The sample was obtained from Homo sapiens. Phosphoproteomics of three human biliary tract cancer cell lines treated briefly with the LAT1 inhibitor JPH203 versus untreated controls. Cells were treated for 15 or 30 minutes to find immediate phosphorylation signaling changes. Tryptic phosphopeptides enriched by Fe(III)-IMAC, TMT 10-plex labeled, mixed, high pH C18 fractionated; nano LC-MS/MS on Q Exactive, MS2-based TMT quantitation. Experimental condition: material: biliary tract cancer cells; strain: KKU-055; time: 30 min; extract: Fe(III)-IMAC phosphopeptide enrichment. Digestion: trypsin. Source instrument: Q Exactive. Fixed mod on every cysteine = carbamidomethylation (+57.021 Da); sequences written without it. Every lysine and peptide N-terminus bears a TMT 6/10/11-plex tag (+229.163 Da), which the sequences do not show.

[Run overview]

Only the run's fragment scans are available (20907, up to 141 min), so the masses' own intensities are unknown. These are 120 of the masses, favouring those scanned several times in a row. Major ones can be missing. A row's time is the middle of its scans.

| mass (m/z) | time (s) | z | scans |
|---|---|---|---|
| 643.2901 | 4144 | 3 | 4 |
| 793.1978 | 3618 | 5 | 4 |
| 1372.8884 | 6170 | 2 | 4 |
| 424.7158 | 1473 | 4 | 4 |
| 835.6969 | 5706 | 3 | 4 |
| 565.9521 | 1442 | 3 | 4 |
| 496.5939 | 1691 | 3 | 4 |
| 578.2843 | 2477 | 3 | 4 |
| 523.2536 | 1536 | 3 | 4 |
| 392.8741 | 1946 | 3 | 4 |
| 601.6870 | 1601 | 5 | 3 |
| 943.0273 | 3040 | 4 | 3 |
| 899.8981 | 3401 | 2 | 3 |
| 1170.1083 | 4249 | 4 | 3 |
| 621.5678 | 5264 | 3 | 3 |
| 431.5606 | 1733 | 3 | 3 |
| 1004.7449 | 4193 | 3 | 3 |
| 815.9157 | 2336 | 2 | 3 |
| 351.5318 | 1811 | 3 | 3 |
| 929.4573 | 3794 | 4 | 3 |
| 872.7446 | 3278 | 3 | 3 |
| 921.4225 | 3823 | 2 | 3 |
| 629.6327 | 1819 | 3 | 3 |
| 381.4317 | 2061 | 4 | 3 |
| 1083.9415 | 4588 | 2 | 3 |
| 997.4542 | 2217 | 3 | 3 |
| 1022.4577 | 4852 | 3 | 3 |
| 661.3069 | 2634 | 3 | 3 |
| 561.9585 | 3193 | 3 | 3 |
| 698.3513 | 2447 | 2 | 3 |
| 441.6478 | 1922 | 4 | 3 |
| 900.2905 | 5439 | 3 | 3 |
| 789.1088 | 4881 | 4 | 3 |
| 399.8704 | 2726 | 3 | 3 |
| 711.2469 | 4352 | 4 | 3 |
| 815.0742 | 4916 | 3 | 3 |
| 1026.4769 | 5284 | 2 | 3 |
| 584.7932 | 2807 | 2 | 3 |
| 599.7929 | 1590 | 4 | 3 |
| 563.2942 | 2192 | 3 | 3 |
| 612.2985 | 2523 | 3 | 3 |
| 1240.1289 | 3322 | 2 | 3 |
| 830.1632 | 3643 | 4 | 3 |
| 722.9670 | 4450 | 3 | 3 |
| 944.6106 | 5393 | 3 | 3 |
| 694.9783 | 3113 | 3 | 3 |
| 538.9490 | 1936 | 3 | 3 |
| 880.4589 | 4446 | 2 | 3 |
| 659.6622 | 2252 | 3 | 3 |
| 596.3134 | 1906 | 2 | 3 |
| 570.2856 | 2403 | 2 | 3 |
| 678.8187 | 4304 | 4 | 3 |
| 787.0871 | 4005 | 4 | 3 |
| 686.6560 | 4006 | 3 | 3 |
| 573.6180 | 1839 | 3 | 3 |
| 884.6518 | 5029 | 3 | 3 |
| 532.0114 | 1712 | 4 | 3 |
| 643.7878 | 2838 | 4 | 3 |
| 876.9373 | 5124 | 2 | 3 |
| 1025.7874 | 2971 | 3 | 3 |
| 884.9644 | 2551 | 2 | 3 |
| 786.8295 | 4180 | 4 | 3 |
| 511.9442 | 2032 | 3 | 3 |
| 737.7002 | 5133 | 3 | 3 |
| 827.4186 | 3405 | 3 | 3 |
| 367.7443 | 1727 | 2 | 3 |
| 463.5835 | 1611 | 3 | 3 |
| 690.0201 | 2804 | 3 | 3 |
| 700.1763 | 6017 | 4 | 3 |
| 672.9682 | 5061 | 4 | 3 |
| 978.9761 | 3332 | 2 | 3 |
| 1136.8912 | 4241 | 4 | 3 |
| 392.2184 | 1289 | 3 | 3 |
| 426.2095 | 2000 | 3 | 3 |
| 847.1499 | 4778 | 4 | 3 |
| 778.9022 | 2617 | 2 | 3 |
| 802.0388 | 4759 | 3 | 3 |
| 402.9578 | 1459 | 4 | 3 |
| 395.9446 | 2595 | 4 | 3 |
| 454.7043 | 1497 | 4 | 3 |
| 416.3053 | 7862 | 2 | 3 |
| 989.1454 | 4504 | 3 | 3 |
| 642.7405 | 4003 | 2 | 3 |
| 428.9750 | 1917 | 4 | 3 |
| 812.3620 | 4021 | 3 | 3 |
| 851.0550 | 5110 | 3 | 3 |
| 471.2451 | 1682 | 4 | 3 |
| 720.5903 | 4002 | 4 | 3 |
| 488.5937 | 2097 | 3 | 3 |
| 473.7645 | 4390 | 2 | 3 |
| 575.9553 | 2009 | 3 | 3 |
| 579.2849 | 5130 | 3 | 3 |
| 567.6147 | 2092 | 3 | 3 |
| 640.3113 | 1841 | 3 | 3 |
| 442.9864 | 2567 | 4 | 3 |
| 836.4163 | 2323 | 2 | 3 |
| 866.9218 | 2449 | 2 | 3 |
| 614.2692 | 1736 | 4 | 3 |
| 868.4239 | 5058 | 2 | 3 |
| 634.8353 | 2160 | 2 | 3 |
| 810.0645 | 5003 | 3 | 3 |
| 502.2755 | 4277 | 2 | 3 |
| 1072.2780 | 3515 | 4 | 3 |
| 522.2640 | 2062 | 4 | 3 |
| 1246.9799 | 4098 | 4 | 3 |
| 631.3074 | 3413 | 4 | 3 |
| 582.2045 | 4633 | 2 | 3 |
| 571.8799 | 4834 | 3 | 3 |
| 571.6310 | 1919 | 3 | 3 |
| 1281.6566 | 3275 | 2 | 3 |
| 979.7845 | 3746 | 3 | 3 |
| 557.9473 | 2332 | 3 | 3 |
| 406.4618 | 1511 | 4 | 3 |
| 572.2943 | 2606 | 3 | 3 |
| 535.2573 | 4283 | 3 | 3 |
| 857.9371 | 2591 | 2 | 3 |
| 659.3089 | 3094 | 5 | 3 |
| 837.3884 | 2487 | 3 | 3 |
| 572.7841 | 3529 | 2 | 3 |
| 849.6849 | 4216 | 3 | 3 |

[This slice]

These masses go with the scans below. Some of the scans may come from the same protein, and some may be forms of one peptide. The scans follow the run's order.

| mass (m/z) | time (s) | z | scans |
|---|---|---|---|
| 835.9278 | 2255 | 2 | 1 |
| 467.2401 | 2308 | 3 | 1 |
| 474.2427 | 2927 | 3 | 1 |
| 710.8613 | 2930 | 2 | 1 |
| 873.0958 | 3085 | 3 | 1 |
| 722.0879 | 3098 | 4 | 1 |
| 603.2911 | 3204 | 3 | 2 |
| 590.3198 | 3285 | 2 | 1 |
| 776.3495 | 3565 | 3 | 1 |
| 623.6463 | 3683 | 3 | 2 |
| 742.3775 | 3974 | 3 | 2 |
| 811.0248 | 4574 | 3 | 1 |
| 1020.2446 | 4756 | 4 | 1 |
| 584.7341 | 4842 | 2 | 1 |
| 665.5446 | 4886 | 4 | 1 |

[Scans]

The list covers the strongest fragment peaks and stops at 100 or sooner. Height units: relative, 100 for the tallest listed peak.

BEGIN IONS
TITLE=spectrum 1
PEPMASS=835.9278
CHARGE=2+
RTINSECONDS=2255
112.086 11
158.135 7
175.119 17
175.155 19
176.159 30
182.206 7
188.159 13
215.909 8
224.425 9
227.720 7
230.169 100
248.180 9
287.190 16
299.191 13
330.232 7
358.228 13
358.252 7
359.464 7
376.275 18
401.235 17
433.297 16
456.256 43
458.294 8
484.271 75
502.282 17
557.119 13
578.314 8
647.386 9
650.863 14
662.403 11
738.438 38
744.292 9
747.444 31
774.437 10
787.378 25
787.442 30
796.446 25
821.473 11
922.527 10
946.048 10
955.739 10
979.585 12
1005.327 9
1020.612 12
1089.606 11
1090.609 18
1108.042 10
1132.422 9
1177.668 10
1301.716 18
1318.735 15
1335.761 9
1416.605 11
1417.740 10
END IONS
Proposed sequence: GNT(ph)PATGTTQGK (fairly confident); else GNTPAT(ph)GTTQGK (doubtful)
The doubt is over which residue is modified.
Source protein: Ribosome-binding protein 1 (RRBP1, Q9P2E9)
Matched peaks (top candidate):
230.169	cleaved tag
484.271	b3-H3PO4
376.275	y1
401.235	b2
287.190	b1
433.297	y2
1089.606	y9
662.403	y4

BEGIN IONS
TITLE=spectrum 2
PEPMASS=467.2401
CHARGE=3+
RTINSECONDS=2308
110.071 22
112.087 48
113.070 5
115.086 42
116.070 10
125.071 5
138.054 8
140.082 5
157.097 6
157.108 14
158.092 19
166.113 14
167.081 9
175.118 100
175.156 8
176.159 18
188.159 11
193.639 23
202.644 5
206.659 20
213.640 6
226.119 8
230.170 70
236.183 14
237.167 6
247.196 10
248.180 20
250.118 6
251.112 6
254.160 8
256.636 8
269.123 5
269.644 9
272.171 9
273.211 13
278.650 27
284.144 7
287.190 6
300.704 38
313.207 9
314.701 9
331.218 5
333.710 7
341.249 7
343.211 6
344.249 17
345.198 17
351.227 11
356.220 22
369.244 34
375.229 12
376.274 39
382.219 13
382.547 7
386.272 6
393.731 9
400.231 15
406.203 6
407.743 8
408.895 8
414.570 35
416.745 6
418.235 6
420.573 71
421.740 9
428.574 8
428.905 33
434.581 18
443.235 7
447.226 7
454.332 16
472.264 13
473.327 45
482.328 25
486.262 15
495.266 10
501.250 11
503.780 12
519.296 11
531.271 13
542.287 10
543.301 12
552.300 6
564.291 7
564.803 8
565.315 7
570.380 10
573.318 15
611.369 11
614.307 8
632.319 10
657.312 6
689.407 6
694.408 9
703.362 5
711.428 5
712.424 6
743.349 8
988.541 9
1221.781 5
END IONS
Proposed sequence: RLET(ph)MERR (confident)
Source protein: Isoform 4 of Citron Rho-interacting kinase (CIT, O14578-4)
Matched peaks:
175.118	y1
230.170	cleaved tag
112.087	Imm-R-NH3
482.328	b2-NH3
193.639	b1++
356.220	b4-H3PO4++
158.092	y1-NH3
434.581	p-H3PO4+++
486.262	b6-H3PO4++
157.108	y1-H2O
166.113	y2++
611.369	b3-NH3
313.207	y2-H2O
421.740	b5-H3PO4++
314.701	b3++
443.235	y3-NH3
386.272	b1
331.218	y2
711.428	b4-H3PO4

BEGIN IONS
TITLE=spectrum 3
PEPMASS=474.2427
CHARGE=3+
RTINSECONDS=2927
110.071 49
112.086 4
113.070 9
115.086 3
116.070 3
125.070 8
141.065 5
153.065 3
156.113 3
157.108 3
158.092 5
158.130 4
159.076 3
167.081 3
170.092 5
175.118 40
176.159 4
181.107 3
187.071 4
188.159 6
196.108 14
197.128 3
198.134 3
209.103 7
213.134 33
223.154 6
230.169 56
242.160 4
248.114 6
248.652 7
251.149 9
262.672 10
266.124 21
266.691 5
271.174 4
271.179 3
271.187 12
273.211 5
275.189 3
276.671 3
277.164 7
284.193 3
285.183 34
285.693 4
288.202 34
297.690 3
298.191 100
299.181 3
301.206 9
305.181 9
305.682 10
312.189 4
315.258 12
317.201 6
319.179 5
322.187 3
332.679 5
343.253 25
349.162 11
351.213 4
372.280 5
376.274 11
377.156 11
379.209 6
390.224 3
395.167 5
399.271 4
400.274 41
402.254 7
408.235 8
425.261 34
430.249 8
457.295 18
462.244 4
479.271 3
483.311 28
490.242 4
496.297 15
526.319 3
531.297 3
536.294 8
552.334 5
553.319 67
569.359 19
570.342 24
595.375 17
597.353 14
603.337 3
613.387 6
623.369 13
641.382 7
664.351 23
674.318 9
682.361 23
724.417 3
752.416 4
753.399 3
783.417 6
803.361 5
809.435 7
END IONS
Proposed sequence: LGT(ph)SAEGAHLR (leaning); else LGTS(ph)AEGAHLR (doubtful)
The doubt is over which residue is modified.
Source protein: Rab3 GTPase-activating protein catalytic subunit (RAB3GAP1, Q15042)
Matched peaks (top candidate):
553.319	y5
230.169	cleaved tag
110.071	Imm-H
400.274	b2
175.118	y1
288.202	y2
425.261	y3
213.134	y3++
483.311	b3-H3PO4
343.253	b1
570.342	b4-H3PO4
682.361	y6
664.351	y6-H2O
266.124	int(GAH)
496.297	y4
315.258	a1
251.149	int(HL)
536.294	y5-NH3
408.235	y3-NH3
277.164	y5++
248.652	y4++
209.103	int(AH)
641.382	b5-H3PO4
379.209	int(GAHL)
223.154	int(HL-CO)
395.167	int(EGAH)
141.065	int(SA-H2O)
332.679	y6-H2O++
158.092	y1-NH3
372.280	a2
112.086	Imm-R-NH3
187.071	int(EG)
159.076	int(SA)
157.108	y1-H2O
181.107	int(AH-CO)
322.187	int(AHL)
753.399	y7
271.179	y2-NH3
479.271	y4-NH3

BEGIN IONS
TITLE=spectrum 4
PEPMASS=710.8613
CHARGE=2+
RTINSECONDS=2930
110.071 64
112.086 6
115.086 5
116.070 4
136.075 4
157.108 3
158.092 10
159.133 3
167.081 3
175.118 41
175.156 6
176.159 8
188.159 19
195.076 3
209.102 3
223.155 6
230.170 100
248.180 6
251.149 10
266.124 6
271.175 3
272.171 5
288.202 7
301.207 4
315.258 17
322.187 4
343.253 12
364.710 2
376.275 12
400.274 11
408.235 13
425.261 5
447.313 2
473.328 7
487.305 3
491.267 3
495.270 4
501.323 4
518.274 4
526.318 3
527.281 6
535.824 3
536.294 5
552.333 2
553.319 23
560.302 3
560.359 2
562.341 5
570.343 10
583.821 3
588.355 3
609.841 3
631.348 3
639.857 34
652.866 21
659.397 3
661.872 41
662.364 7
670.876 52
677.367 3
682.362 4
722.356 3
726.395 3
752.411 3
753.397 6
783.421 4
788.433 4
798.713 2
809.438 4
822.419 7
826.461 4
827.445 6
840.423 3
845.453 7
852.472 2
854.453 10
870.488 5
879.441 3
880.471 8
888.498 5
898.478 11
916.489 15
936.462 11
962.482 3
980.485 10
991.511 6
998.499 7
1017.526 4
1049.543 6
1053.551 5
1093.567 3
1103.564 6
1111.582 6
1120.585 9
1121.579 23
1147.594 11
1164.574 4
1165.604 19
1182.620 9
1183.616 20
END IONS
Proposed sequence: LGTS(ph)AEGAHLR (fairly confident)
Source protein: Rab3 GTPase-activating protein catalytic subunit (RAB3GAP1, Q15042)
Matched peaks:
230.170	cleaved tag
110.071	Imm-H
175.118	y1
661.872	p-H3PO4++
553.319	y5
315.258	a1
408.235	y3-NH3
343.253	b1
898.478	b8-H3PO4
400.274	b2
980.485	y10-H3PO4
570.343	b4-H3PO4
158.092	y1-NH3
288.202	y2
822.419	y8-H3PO4
473.328	a3
266.124	int(GAH)
753.397	y7
827.445	b7-H3PO4
112.086	Imm-R-NH3
425.261	y3
536.294	y5-NH3
322.187	int(AHL)
682.362	y6
518.274	b9-H3PO4++
501.323	b3
271.175	y2-NH3
157.108	y1-H2O

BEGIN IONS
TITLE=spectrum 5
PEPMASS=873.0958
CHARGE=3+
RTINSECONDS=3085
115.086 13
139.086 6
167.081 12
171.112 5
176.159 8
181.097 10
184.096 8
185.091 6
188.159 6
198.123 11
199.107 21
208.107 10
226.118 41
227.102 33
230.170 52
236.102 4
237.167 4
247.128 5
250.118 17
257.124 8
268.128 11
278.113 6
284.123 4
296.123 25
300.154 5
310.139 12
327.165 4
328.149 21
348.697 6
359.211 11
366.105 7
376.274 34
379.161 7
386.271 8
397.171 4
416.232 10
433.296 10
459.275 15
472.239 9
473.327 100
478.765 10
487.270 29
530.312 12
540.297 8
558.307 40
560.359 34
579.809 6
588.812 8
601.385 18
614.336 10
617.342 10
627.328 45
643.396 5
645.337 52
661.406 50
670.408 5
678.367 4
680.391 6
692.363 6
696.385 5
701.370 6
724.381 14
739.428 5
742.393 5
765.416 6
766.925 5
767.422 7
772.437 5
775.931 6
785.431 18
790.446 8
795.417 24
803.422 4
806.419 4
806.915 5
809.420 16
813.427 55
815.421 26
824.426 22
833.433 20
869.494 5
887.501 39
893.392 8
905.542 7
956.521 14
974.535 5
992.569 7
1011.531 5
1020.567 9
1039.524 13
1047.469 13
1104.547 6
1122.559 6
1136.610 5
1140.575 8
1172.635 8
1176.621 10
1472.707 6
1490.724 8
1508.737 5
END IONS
Proposed sequence: EGAASPAPETPQPTS(ph)PETSPK (leaning); else EGAASPAPET(ph)PQPTSPETSPK (doubtful); else EGAASPAPETPQPT(ph)SPETSPK (doubtful)
The doubt is over which residue is modified.
Source protein: Coiled-coil domain-containing protein 9 (CCDC9, Q9Y3X0)
Matched peaks (top candidate):
473.327	y2
813.427	b7
230.170	cleaved tag
645.337	b5
661.406	y4
627.328	b5-H2O
226.118	int(PQ)
558.307	b4
887.501	y6
560.359	y3
376.274	y1
227.102	int(PE)
487.270	b3
795.417	b7-H2O
199.107	int(TP)
328.149	int(PET)
785.431	a7
459.275	a3
956.521	y7-H3PO4
724.381	b6-H2O
1039.524	b9
310.139	int(PET-H2O)
167.081	int(SP-H2O)
530.312	a4
359.211	b1
198.123	int(PQ-CO)
416.232	b2
181.097	int(TP-H2O)
617.342	a5
478.765	y7-H3PO4++
790.446	y5
1140.575	b10
540.297	b4-H2O
366.105	int(PTS(ph))
185.091	int(SP)
1122.559	b10-H2O
772.437	y5-H2O
643.396	y4-H2O
1011.531	a9
171.112	int(TP-CO)
869.494	y6-H2O
742.393	b6
327.165	int(TPQ)
237.167	y2++

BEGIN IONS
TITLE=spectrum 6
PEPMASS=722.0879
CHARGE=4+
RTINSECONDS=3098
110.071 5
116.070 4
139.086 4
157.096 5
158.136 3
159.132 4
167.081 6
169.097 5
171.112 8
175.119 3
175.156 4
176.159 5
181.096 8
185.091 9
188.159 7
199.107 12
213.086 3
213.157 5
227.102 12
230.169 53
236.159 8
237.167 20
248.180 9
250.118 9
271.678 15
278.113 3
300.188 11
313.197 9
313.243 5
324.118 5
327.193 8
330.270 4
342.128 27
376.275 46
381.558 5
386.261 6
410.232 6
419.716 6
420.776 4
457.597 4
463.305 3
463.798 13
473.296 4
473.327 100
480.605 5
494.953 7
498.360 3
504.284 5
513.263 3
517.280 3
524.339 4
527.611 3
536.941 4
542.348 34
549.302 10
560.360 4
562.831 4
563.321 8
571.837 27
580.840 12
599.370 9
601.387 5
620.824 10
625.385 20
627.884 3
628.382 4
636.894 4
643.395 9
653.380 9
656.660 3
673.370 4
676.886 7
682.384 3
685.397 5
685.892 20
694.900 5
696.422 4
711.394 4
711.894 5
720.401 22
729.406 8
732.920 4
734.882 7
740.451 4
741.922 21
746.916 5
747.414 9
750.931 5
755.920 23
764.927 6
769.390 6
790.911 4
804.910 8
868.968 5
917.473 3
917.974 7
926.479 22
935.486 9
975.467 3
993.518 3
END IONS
Proposed sequence: RKNS(ph)TDLDS(ph)APEDPTS(ph)PK (fairly confident)
Source protein: Protein capicua homolog (CIC, Q96RK0)
Matched peaks:
473.327	y2
230.169	cleaved tag
376.275	y1
542.348	y3-H3PO4
342.128	int(PED)
571.837	b6-H3PO4++
237.167	y2++
685.892	b8-H3PO4++
271.678	y3-H3PO4++
463.798	b4-H3PO4++
620.824	b6++
643.395	y4-H3PO4
804.910	b10-H3PO4++
734.882	b8++
419.716	y5++
769.390	b9-H3PO4++
324.118	int(PED-H2O)
628.382	b7-H3PO4++
420.776	b3-NH3++
740.451	y5-H3PO4
975.467	b13-H3PO4++

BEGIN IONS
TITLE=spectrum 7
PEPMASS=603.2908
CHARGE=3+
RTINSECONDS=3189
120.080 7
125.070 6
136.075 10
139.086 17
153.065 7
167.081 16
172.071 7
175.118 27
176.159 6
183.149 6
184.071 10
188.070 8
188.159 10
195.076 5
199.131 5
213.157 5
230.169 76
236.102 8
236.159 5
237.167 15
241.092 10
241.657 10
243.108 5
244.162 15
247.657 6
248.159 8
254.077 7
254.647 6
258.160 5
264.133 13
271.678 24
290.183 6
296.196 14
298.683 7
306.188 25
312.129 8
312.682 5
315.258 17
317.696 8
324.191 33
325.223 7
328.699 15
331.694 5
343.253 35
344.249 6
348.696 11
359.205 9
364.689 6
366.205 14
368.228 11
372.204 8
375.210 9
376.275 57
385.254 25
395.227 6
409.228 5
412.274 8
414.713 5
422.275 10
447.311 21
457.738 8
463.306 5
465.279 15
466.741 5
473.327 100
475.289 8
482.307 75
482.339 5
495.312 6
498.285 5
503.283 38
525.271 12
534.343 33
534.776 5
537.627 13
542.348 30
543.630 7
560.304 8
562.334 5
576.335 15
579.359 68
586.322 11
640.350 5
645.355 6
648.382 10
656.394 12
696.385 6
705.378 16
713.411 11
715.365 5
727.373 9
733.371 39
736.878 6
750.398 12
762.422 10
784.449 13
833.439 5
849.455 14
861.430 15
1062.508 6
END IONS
Proposed sequence: ICTEQSNS(ph)PPPIR (confident)
Source protein: Tyrosine-protein phosphatase non-receptor type 14 (PTPN14, Q15678)
Matched peaks:
230.169	cleaved tag
482.307	y4
579.359	y5
733.371	b4
503.283	b2
343.253	b1
175.118	y1
385.254	y3
315.258	a1
705.378	a4
465.279	y4-NH3
576.335	a3
861.430	b5
849.455	y8-H3PO4
368.228	y3-NH3
586.322	b3-H2O
762.422	y7-H3PO4
648.382	y6-H3PO4
241.657	y4++
475.289	a2
290.183	y5++
1062.508	b7
562.334	y5-NH3
833.439	a5
715.365	b4-H2O

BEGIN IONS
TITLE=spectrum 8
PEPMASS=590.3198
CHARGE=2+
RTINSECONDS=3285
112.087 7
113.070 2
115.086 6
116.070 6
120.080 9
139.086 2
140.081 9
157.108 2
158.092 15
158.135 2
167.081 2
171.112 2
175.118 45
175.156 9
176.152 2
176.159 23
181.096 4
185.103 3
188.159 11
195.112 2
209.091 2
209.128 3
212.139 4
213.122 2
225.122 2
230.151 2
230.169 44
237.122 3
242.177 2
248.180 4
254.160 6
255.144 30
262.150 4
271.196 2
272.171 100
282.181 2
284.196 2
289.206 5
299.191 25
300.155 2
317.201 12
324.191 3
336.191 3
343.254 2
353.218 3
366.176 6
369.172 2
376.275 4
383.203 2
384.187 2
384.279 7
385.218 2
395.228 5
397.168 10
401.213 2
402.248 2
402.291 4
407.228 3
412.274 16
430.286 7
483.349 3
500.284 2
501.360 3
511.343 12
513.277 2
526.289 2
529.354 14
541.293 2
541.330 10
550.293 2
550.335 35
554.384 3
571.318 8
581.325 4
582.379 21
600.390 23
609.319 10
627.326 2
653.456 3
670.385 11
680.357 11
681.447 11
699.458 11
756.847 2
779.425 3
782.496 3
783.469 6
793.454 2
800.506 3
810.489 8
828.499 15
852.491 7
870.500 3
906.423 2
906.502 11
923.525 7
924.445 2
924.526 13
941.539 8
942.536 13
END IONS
Proposed sequence: S(ph)IVAVEPR (confident)
Source protein: Zinc finger MYM-type protein 4 (ZMYM4, Q5VZL5)
Matched peaks:
272.171	y2
175.118	y1
230.169	cleaved tag
255.144	y2-NH3
582.379	b4-H3PO4
412.274	b2-H3PO4
158.092	y1-NH3
511.343	b3-H3PO4
681.447	b5-H3PO4
680.357	b4
670.385	y6
397.168	b1
541.330	p-H3PO4++
609.319	b3
571.318	y5
810.489	b6-H3PO4
112.087	Imm-R-NH3
783.469	y7
254.160	y2-H2O
779.425	b5
171.112	int(VA)
369.172	a1
284.196	int(IVA)
500.284	y4
157.108	y1-H2O
383.203	y3-H2O
384.187	y3-NH3
401.213	y3
300.155	int(AVE)

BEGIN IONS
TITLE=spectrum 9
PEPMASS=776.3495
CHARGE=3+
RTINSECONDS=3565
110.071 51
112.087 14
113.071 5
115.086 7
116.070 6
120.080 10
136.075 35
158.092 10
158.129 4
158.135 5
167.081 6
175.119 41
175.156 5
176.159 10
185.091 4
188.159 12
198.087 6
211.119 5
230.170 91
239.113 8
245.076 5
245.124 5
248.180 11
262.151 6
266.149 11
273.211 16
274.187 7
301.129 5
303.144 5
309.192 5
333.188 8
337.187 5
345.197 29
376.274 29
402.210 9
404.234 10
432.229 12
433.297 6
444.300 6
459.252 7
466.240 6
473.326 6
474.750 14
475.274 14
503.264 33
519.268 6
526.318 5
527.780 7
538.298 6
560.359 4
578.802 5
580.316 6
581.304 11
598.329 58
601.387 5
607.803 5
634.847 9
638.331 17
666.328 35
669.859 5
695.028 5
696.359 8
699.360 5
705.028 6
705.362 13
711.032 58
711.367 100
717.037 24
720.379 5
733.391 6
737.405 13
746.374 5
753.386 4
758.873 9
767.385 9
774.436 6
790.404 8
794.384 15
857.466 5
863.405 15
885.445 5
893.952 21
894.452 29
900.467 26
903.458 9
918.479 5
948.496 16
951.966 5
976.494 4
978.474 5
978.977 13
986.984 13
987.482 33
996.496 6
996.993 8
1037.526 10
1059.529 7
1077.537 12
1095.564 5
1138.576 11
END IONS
Proposed sequence: DSAYQS(ph)ITHYRPVS(ph)ASR (fairly confident); else DSAYQSIT(ph)HYRPVS(ph)ASR (doubtful)
The doubt is over which residue is modified.
Source protein: Emerin (EMD, P50402)
Matched peaks (top candidate):
230.170	cleaved tag
598.329	y6-H3PO4
110.071	Imm-H
175.119	y1
666.328	b4
136.075	Imm-Y
503.264	b3
345.197	b1
638.331	a4
794.384	b5
863.405	b6-H3PO4
475.274	a3
112.087	Imm-R-NH3
432.229	b2
1077.537	b8-H3PO4
404.234	a2
158.092	y1-NH3
767.385	b11-H3PO4++
402.210	y4-H3PO4
634.847	y11-H3PO4++
333.188	y3
527.780	y9-H3PO4++
459.252	y8-H3PO4++
262.151	y2
245.124	y2-NH3
607.803	b9-H3PO4++
976.494	b7-H3PO4

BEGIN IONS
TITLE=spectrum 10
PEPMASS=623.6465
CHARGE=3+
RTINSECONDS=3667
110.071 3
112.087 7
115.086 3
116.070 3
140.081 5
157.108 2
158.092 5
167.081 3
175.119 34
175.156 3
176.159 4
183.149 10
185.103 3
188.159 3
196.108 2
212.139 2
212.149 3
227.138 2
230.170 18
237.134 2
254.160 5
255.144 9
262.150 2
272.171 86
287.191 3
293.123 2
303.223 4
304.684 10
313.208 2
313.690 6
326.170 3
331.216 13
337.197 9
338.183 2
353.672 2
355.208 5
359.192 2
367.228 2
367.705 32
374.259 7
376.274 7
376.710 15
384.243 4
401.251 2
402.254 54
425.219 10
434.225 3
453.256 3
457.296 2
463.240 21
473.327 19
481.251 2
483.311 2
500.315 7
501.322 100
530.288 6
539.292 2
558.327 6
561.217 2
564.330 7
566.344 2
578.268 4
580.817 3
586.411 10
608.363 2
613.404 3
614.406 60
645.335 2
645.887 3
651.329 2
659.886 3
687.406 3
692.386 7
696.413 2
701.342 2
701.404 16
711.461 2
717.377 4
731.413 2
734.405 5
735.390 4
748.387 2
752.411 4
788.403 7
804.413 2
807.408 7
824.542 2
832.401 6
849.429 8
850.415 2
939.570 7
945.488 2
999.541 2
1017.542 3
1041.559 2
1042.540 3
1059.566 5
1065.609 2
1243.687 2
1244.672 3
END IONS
Proposed sequence: TAVIPIN(deam)GS(ph)PRT(ph)PR (fairly confident)
Source protein: Retinoblastoma-associated protein (RB1, P06400)
Matched peaks:
501.322	b3
272.171	y2
614.406	b4
402.254	b2
175.119	y1
473.327	a3
230.170	cleaved tag
331.216	b1
304.684	y5-H3PO4++
586.411	a4
255.144	y2-NH3
939.570	b7
112.087	Imm-R-NH3
374.259	a2
355.208	y3-H3PO4
158.092	y1-NH3
254.160	y2-H2O
303.223	a1
384.243	b2-H2O
326.170	int(PIN(deam))
659.886	b11-H3PO4++
711.461	b5
608.363	y5-H3PO4
353.672	y5++
824.542	b6
157.108	y1-H2O
483.311	b3-H2O
1065.609	b9-H3PO4

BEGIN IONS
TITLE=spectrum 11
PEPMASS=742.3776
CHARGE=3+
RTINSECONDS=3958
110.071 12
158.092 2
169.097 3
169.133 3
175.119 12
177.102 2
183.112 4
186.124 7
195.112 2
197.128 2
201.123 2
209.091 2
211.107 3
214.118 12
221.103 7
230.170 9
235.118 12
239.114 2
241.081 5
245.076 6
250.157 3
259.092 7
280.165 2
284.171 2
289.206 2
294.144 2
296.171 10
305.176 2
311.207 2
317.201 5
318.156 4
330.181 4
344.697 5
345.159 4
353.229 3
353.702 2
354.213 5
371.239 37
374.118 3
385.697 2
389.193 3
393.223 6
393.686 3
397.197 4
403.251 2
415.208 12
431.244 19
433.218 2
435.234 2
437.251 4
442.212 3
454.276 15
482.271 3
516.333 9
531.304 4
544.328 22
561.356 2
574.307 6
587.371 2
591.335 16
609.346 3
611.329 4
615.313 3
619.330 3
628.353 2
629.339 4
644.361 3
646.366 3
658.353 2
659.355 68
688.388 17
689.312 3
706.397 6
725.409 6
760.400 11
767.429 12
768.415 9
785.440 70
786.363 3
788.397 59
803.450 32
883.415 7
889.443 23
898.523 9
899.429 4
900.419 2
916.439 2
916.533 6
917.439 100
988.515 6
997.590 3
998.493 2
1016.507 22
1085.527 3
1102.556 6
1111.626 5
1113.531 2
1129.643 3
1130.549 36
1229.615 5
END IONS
Proposed sequence: SNLDEEVNVIPPHT(ph)PVR (confident)
Source protein: Retinoblastoma-associated protein (RB1, P06400)
Matched peaks:
917.439	b6
785.440	y7-H3PO4
659.355	b4
788.397	b5
371.239	y3
1130.549	b8
889.443	a6
544.328	b3
1016.507	b7
431.244	b2
688.388	y6-H3PO4
591.335	y5-H3PO4
454.276	y4-H3PO4
214.118	int(VN)
110.071	Imm-H
175.119	y1
235.118	int(PH)
760.400	a5
296.171	y5-H3PO4++
516.333	a3
230.170	cleaved tag
898.523	y8-H3PO4
883.415	y7
186.124	y3++
259.092	int(EE)
988.515	a7
393.223	y7-H3PO4++
1102.556	a8
245.076	int(DE)
317.201	b1
1111.626	y10-H3PO4
241.081	int(EE-H2O)
354.213	y3-NH3
1229.615	b9
344.697	y6-H3PO4++
899.429	b6-H2O
345.159	y5++
353.229	y3-H2O
169.133	int(PV-CO)
442.212	y7++
689.312	y5
374.118	int(DEE)
786.363	y6
393.686	y6++
997.590	y9-H3PO4
1113.531	b8-NH3
195.112	int(PP)
197.128	int(PV)
998.493	b7-H2O
289.206	a1
158.092	y1-NH3
900.419	b6-NH3
403.251	a2

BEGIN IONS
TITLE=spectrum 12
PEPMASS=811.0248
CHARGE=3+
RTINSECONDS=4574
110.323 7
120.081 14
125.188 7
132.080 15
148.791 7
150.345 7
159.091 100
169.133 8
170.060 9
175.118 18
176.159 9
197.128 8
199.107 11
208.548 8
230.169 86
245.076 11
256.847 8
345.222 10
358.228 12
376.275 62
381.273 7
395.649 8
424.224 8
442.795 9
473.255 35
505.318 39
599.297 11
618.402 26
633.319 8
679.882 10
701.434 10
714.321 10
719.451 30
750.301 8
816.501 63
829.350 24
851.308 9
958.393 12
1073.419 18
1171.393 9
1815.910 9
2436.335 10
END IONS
Proposed sequence: QDGS(ph)DDEDEEWPTLEK (confident)
Source protein: Bystin (BYSL, Q13895)
Matched peaks:
159.091	Imm-W
230.169	cleaved tag
816.501	y5
376.275	y1
505.318	y2
473.255	b2
719.451	y4
618.402	y3
829.350	b6-H3PO4
1073.419	b8-H3PO4
958.393	b7-H3PO4
358.228	b1
599.297	b4-H3PO4
199.107	int(PT)
245.076	int(DE)
701.434	y4-H2O
714.321	b5-H3PO4
1171.393	b8

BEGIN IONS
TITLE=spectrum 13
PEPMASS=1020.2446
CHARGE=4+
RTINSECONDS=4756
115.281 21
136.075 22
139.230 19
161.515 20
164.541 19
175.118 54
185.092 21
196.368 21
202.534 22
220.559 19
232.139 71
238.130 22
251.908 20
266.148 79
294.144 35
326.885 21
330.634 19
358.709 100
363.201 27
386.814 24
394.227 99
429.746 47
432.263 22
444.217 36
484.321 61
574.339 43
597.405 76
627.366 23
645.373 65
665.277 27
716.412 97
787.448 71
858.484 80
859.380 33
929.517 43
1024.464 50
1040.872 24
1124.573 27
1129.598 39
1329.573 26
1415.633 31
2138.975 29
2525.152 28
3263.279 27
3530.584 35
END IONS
Proposed sequence: TAATAAAAAAEPPAPPPPPPPEEDPEQDS(ph)GPEDLPLVR (fairly confident)
Source protein: Retinoblastoma-associated protein (RB1, P06400)
Matched peaks:
716.412	b6
858.484	b8
266.148	int(PPA)
597.405	y5
787.448	b7
645.373	b5
484.321	y4
175.118	y1
574.339	b4
929.517	b9
1129.598	b11
665.277	int(PPPEED)
363.201	int(PPAP)
627.366	b5-H2O

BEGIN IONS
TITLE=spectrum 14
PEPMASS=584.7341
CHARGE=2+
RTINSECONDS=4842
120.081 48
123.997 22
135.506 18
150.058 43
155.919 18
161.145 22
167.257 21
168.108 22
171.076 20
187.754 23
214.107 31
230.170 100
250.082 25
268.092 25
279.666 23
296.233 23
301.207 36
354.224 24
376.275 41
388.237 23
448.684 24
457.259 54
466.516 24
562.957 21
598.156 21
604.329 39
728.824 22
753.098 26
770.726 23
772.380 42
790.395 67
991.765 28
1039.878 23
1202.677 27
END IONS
Proposed sequence: ASS(ph)FADMM (confident)
Source protein: Mitochondrial fission regulator 1-like (MTFR1L, Q9H019)
Matched peaks:
230.170	cleaved tag
790.395	b6-H3PO4
457.259	b3-H3PO4
120.081	Imm-F
150.058	y1
604.329	b4-H3PO4
301.207	b1
388.237	b2

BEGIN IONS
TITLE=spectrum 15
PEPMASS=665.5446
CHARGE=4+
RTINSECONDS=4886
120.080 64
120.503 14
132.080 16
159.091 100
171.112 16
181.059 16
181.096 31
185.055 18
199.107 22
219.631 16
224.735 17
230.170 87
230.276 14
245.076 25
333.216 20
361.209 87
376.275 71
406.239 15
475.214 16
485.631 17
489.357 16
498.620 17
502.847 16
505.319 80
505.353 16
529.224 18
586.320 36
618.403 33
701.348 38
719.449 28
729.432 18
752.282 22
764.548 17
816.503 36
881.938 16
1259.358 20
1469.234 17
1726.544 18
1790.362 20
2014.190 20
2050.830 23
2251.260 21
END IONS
Against scan 12, the neutral mass is about 228.10 Da heavier. The peaks in common include scan 12's y1, y2, y3, y4 and y5. Moved by the same mass: that scan's b1 to 586.320 (b3 here), b2 to 701.348 (b4 here).
Proposed sequence: MPQDGS(ph)DDEDEEWPTLEK (fairly confident)
Source protein: Bystin (BYSL, Q13895)
Matched peaks:
159.091	Imm-W
361.209	b1
230.170	cleaved tag
505.319	y2
376.275	y1
701.348	b4
586.320	b3
816.503	y5
618.403	y3
181.096	int(PT-H2O)
719.449	y4
245.076	int(DE)
199.107	int(PT)
333.216	a1
171.112	int(PT-CO)

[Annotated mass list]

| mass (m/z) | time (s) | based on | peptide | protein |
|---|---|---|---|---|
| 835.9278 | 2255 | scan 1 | GNT(ph)PATGTTQGK (site uncertain) | RRBP1 |
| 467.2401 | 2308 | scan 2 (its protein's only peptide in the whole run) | RLET(ph)MERR | CIT (rests on one peptide) |
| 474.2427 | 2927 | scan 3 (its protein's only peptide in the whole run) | LGT(ph)SAEGAHLR (site uncertain) | RAB3GAP1 (rests on one peptide) |
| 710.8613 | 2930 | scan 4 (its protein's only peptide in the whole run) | LGTS(ph)AEGAHLR | RAB3GAP1 (rests on one peptide) |
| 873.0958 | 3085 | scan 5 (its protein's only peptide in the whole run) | EGAASPAPETPQPTS(ph)PETSPK (site uncertain) | CCDC9 (rests on one peptide) |
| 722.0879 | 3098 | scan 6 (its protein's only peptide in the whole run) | RKNS(ph)TDLDS(ph)APEDPTS(ph)PK | CIC (rests on one peptide) |
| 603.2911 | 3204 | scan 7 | ICTEQSNS(ph)PPPIR | PTPN14 |
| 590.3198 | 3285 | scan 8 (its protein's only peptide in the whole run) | S(ph)IVAVEPR | ZMYM4 (rests on one peptide) |
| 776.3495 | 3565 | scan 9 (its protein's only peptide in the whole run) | DSAYQS(ph)ITHYRPVS(ph)ASR (site uncertain) | EMD (rests on one peptide) |
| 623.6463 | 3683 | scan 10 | TAVIPIN(deam)GS(ph)PRT(ph)PR | RB1 |
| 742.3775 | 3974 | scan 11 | SNLDEEVNVIPPHT(ph)PVR | RB1 |
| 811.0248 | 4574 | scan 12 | QDGS(ph)DDEDEEWPTLEK | BYSL |
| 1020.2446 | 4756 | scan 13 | TAATAAAAAAEPPAPPPPPPPEEDPEQDS(ph)GPEDLPLVR | RB1 |
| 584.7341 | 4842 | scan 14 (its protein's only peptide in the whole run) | ASS(ph)FADMM | MTFR1L (rests on one peptide) |
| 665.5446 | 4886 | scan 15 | MPQDGS(ph)DDEDEEWPTLEK | BYSL |

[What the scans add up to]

- Scans 10, 11 and 13: 3 peptides of Retinoblastoma-associated protein (RB1, P06400). These scans cover residues 9-46, 241-254 and 360-376 of its 928 residues.
- Scans 12 and 15: 2 peptides of Bystin (BYSL, Q13895). These scans cover residues 93-110 of its 437 residues.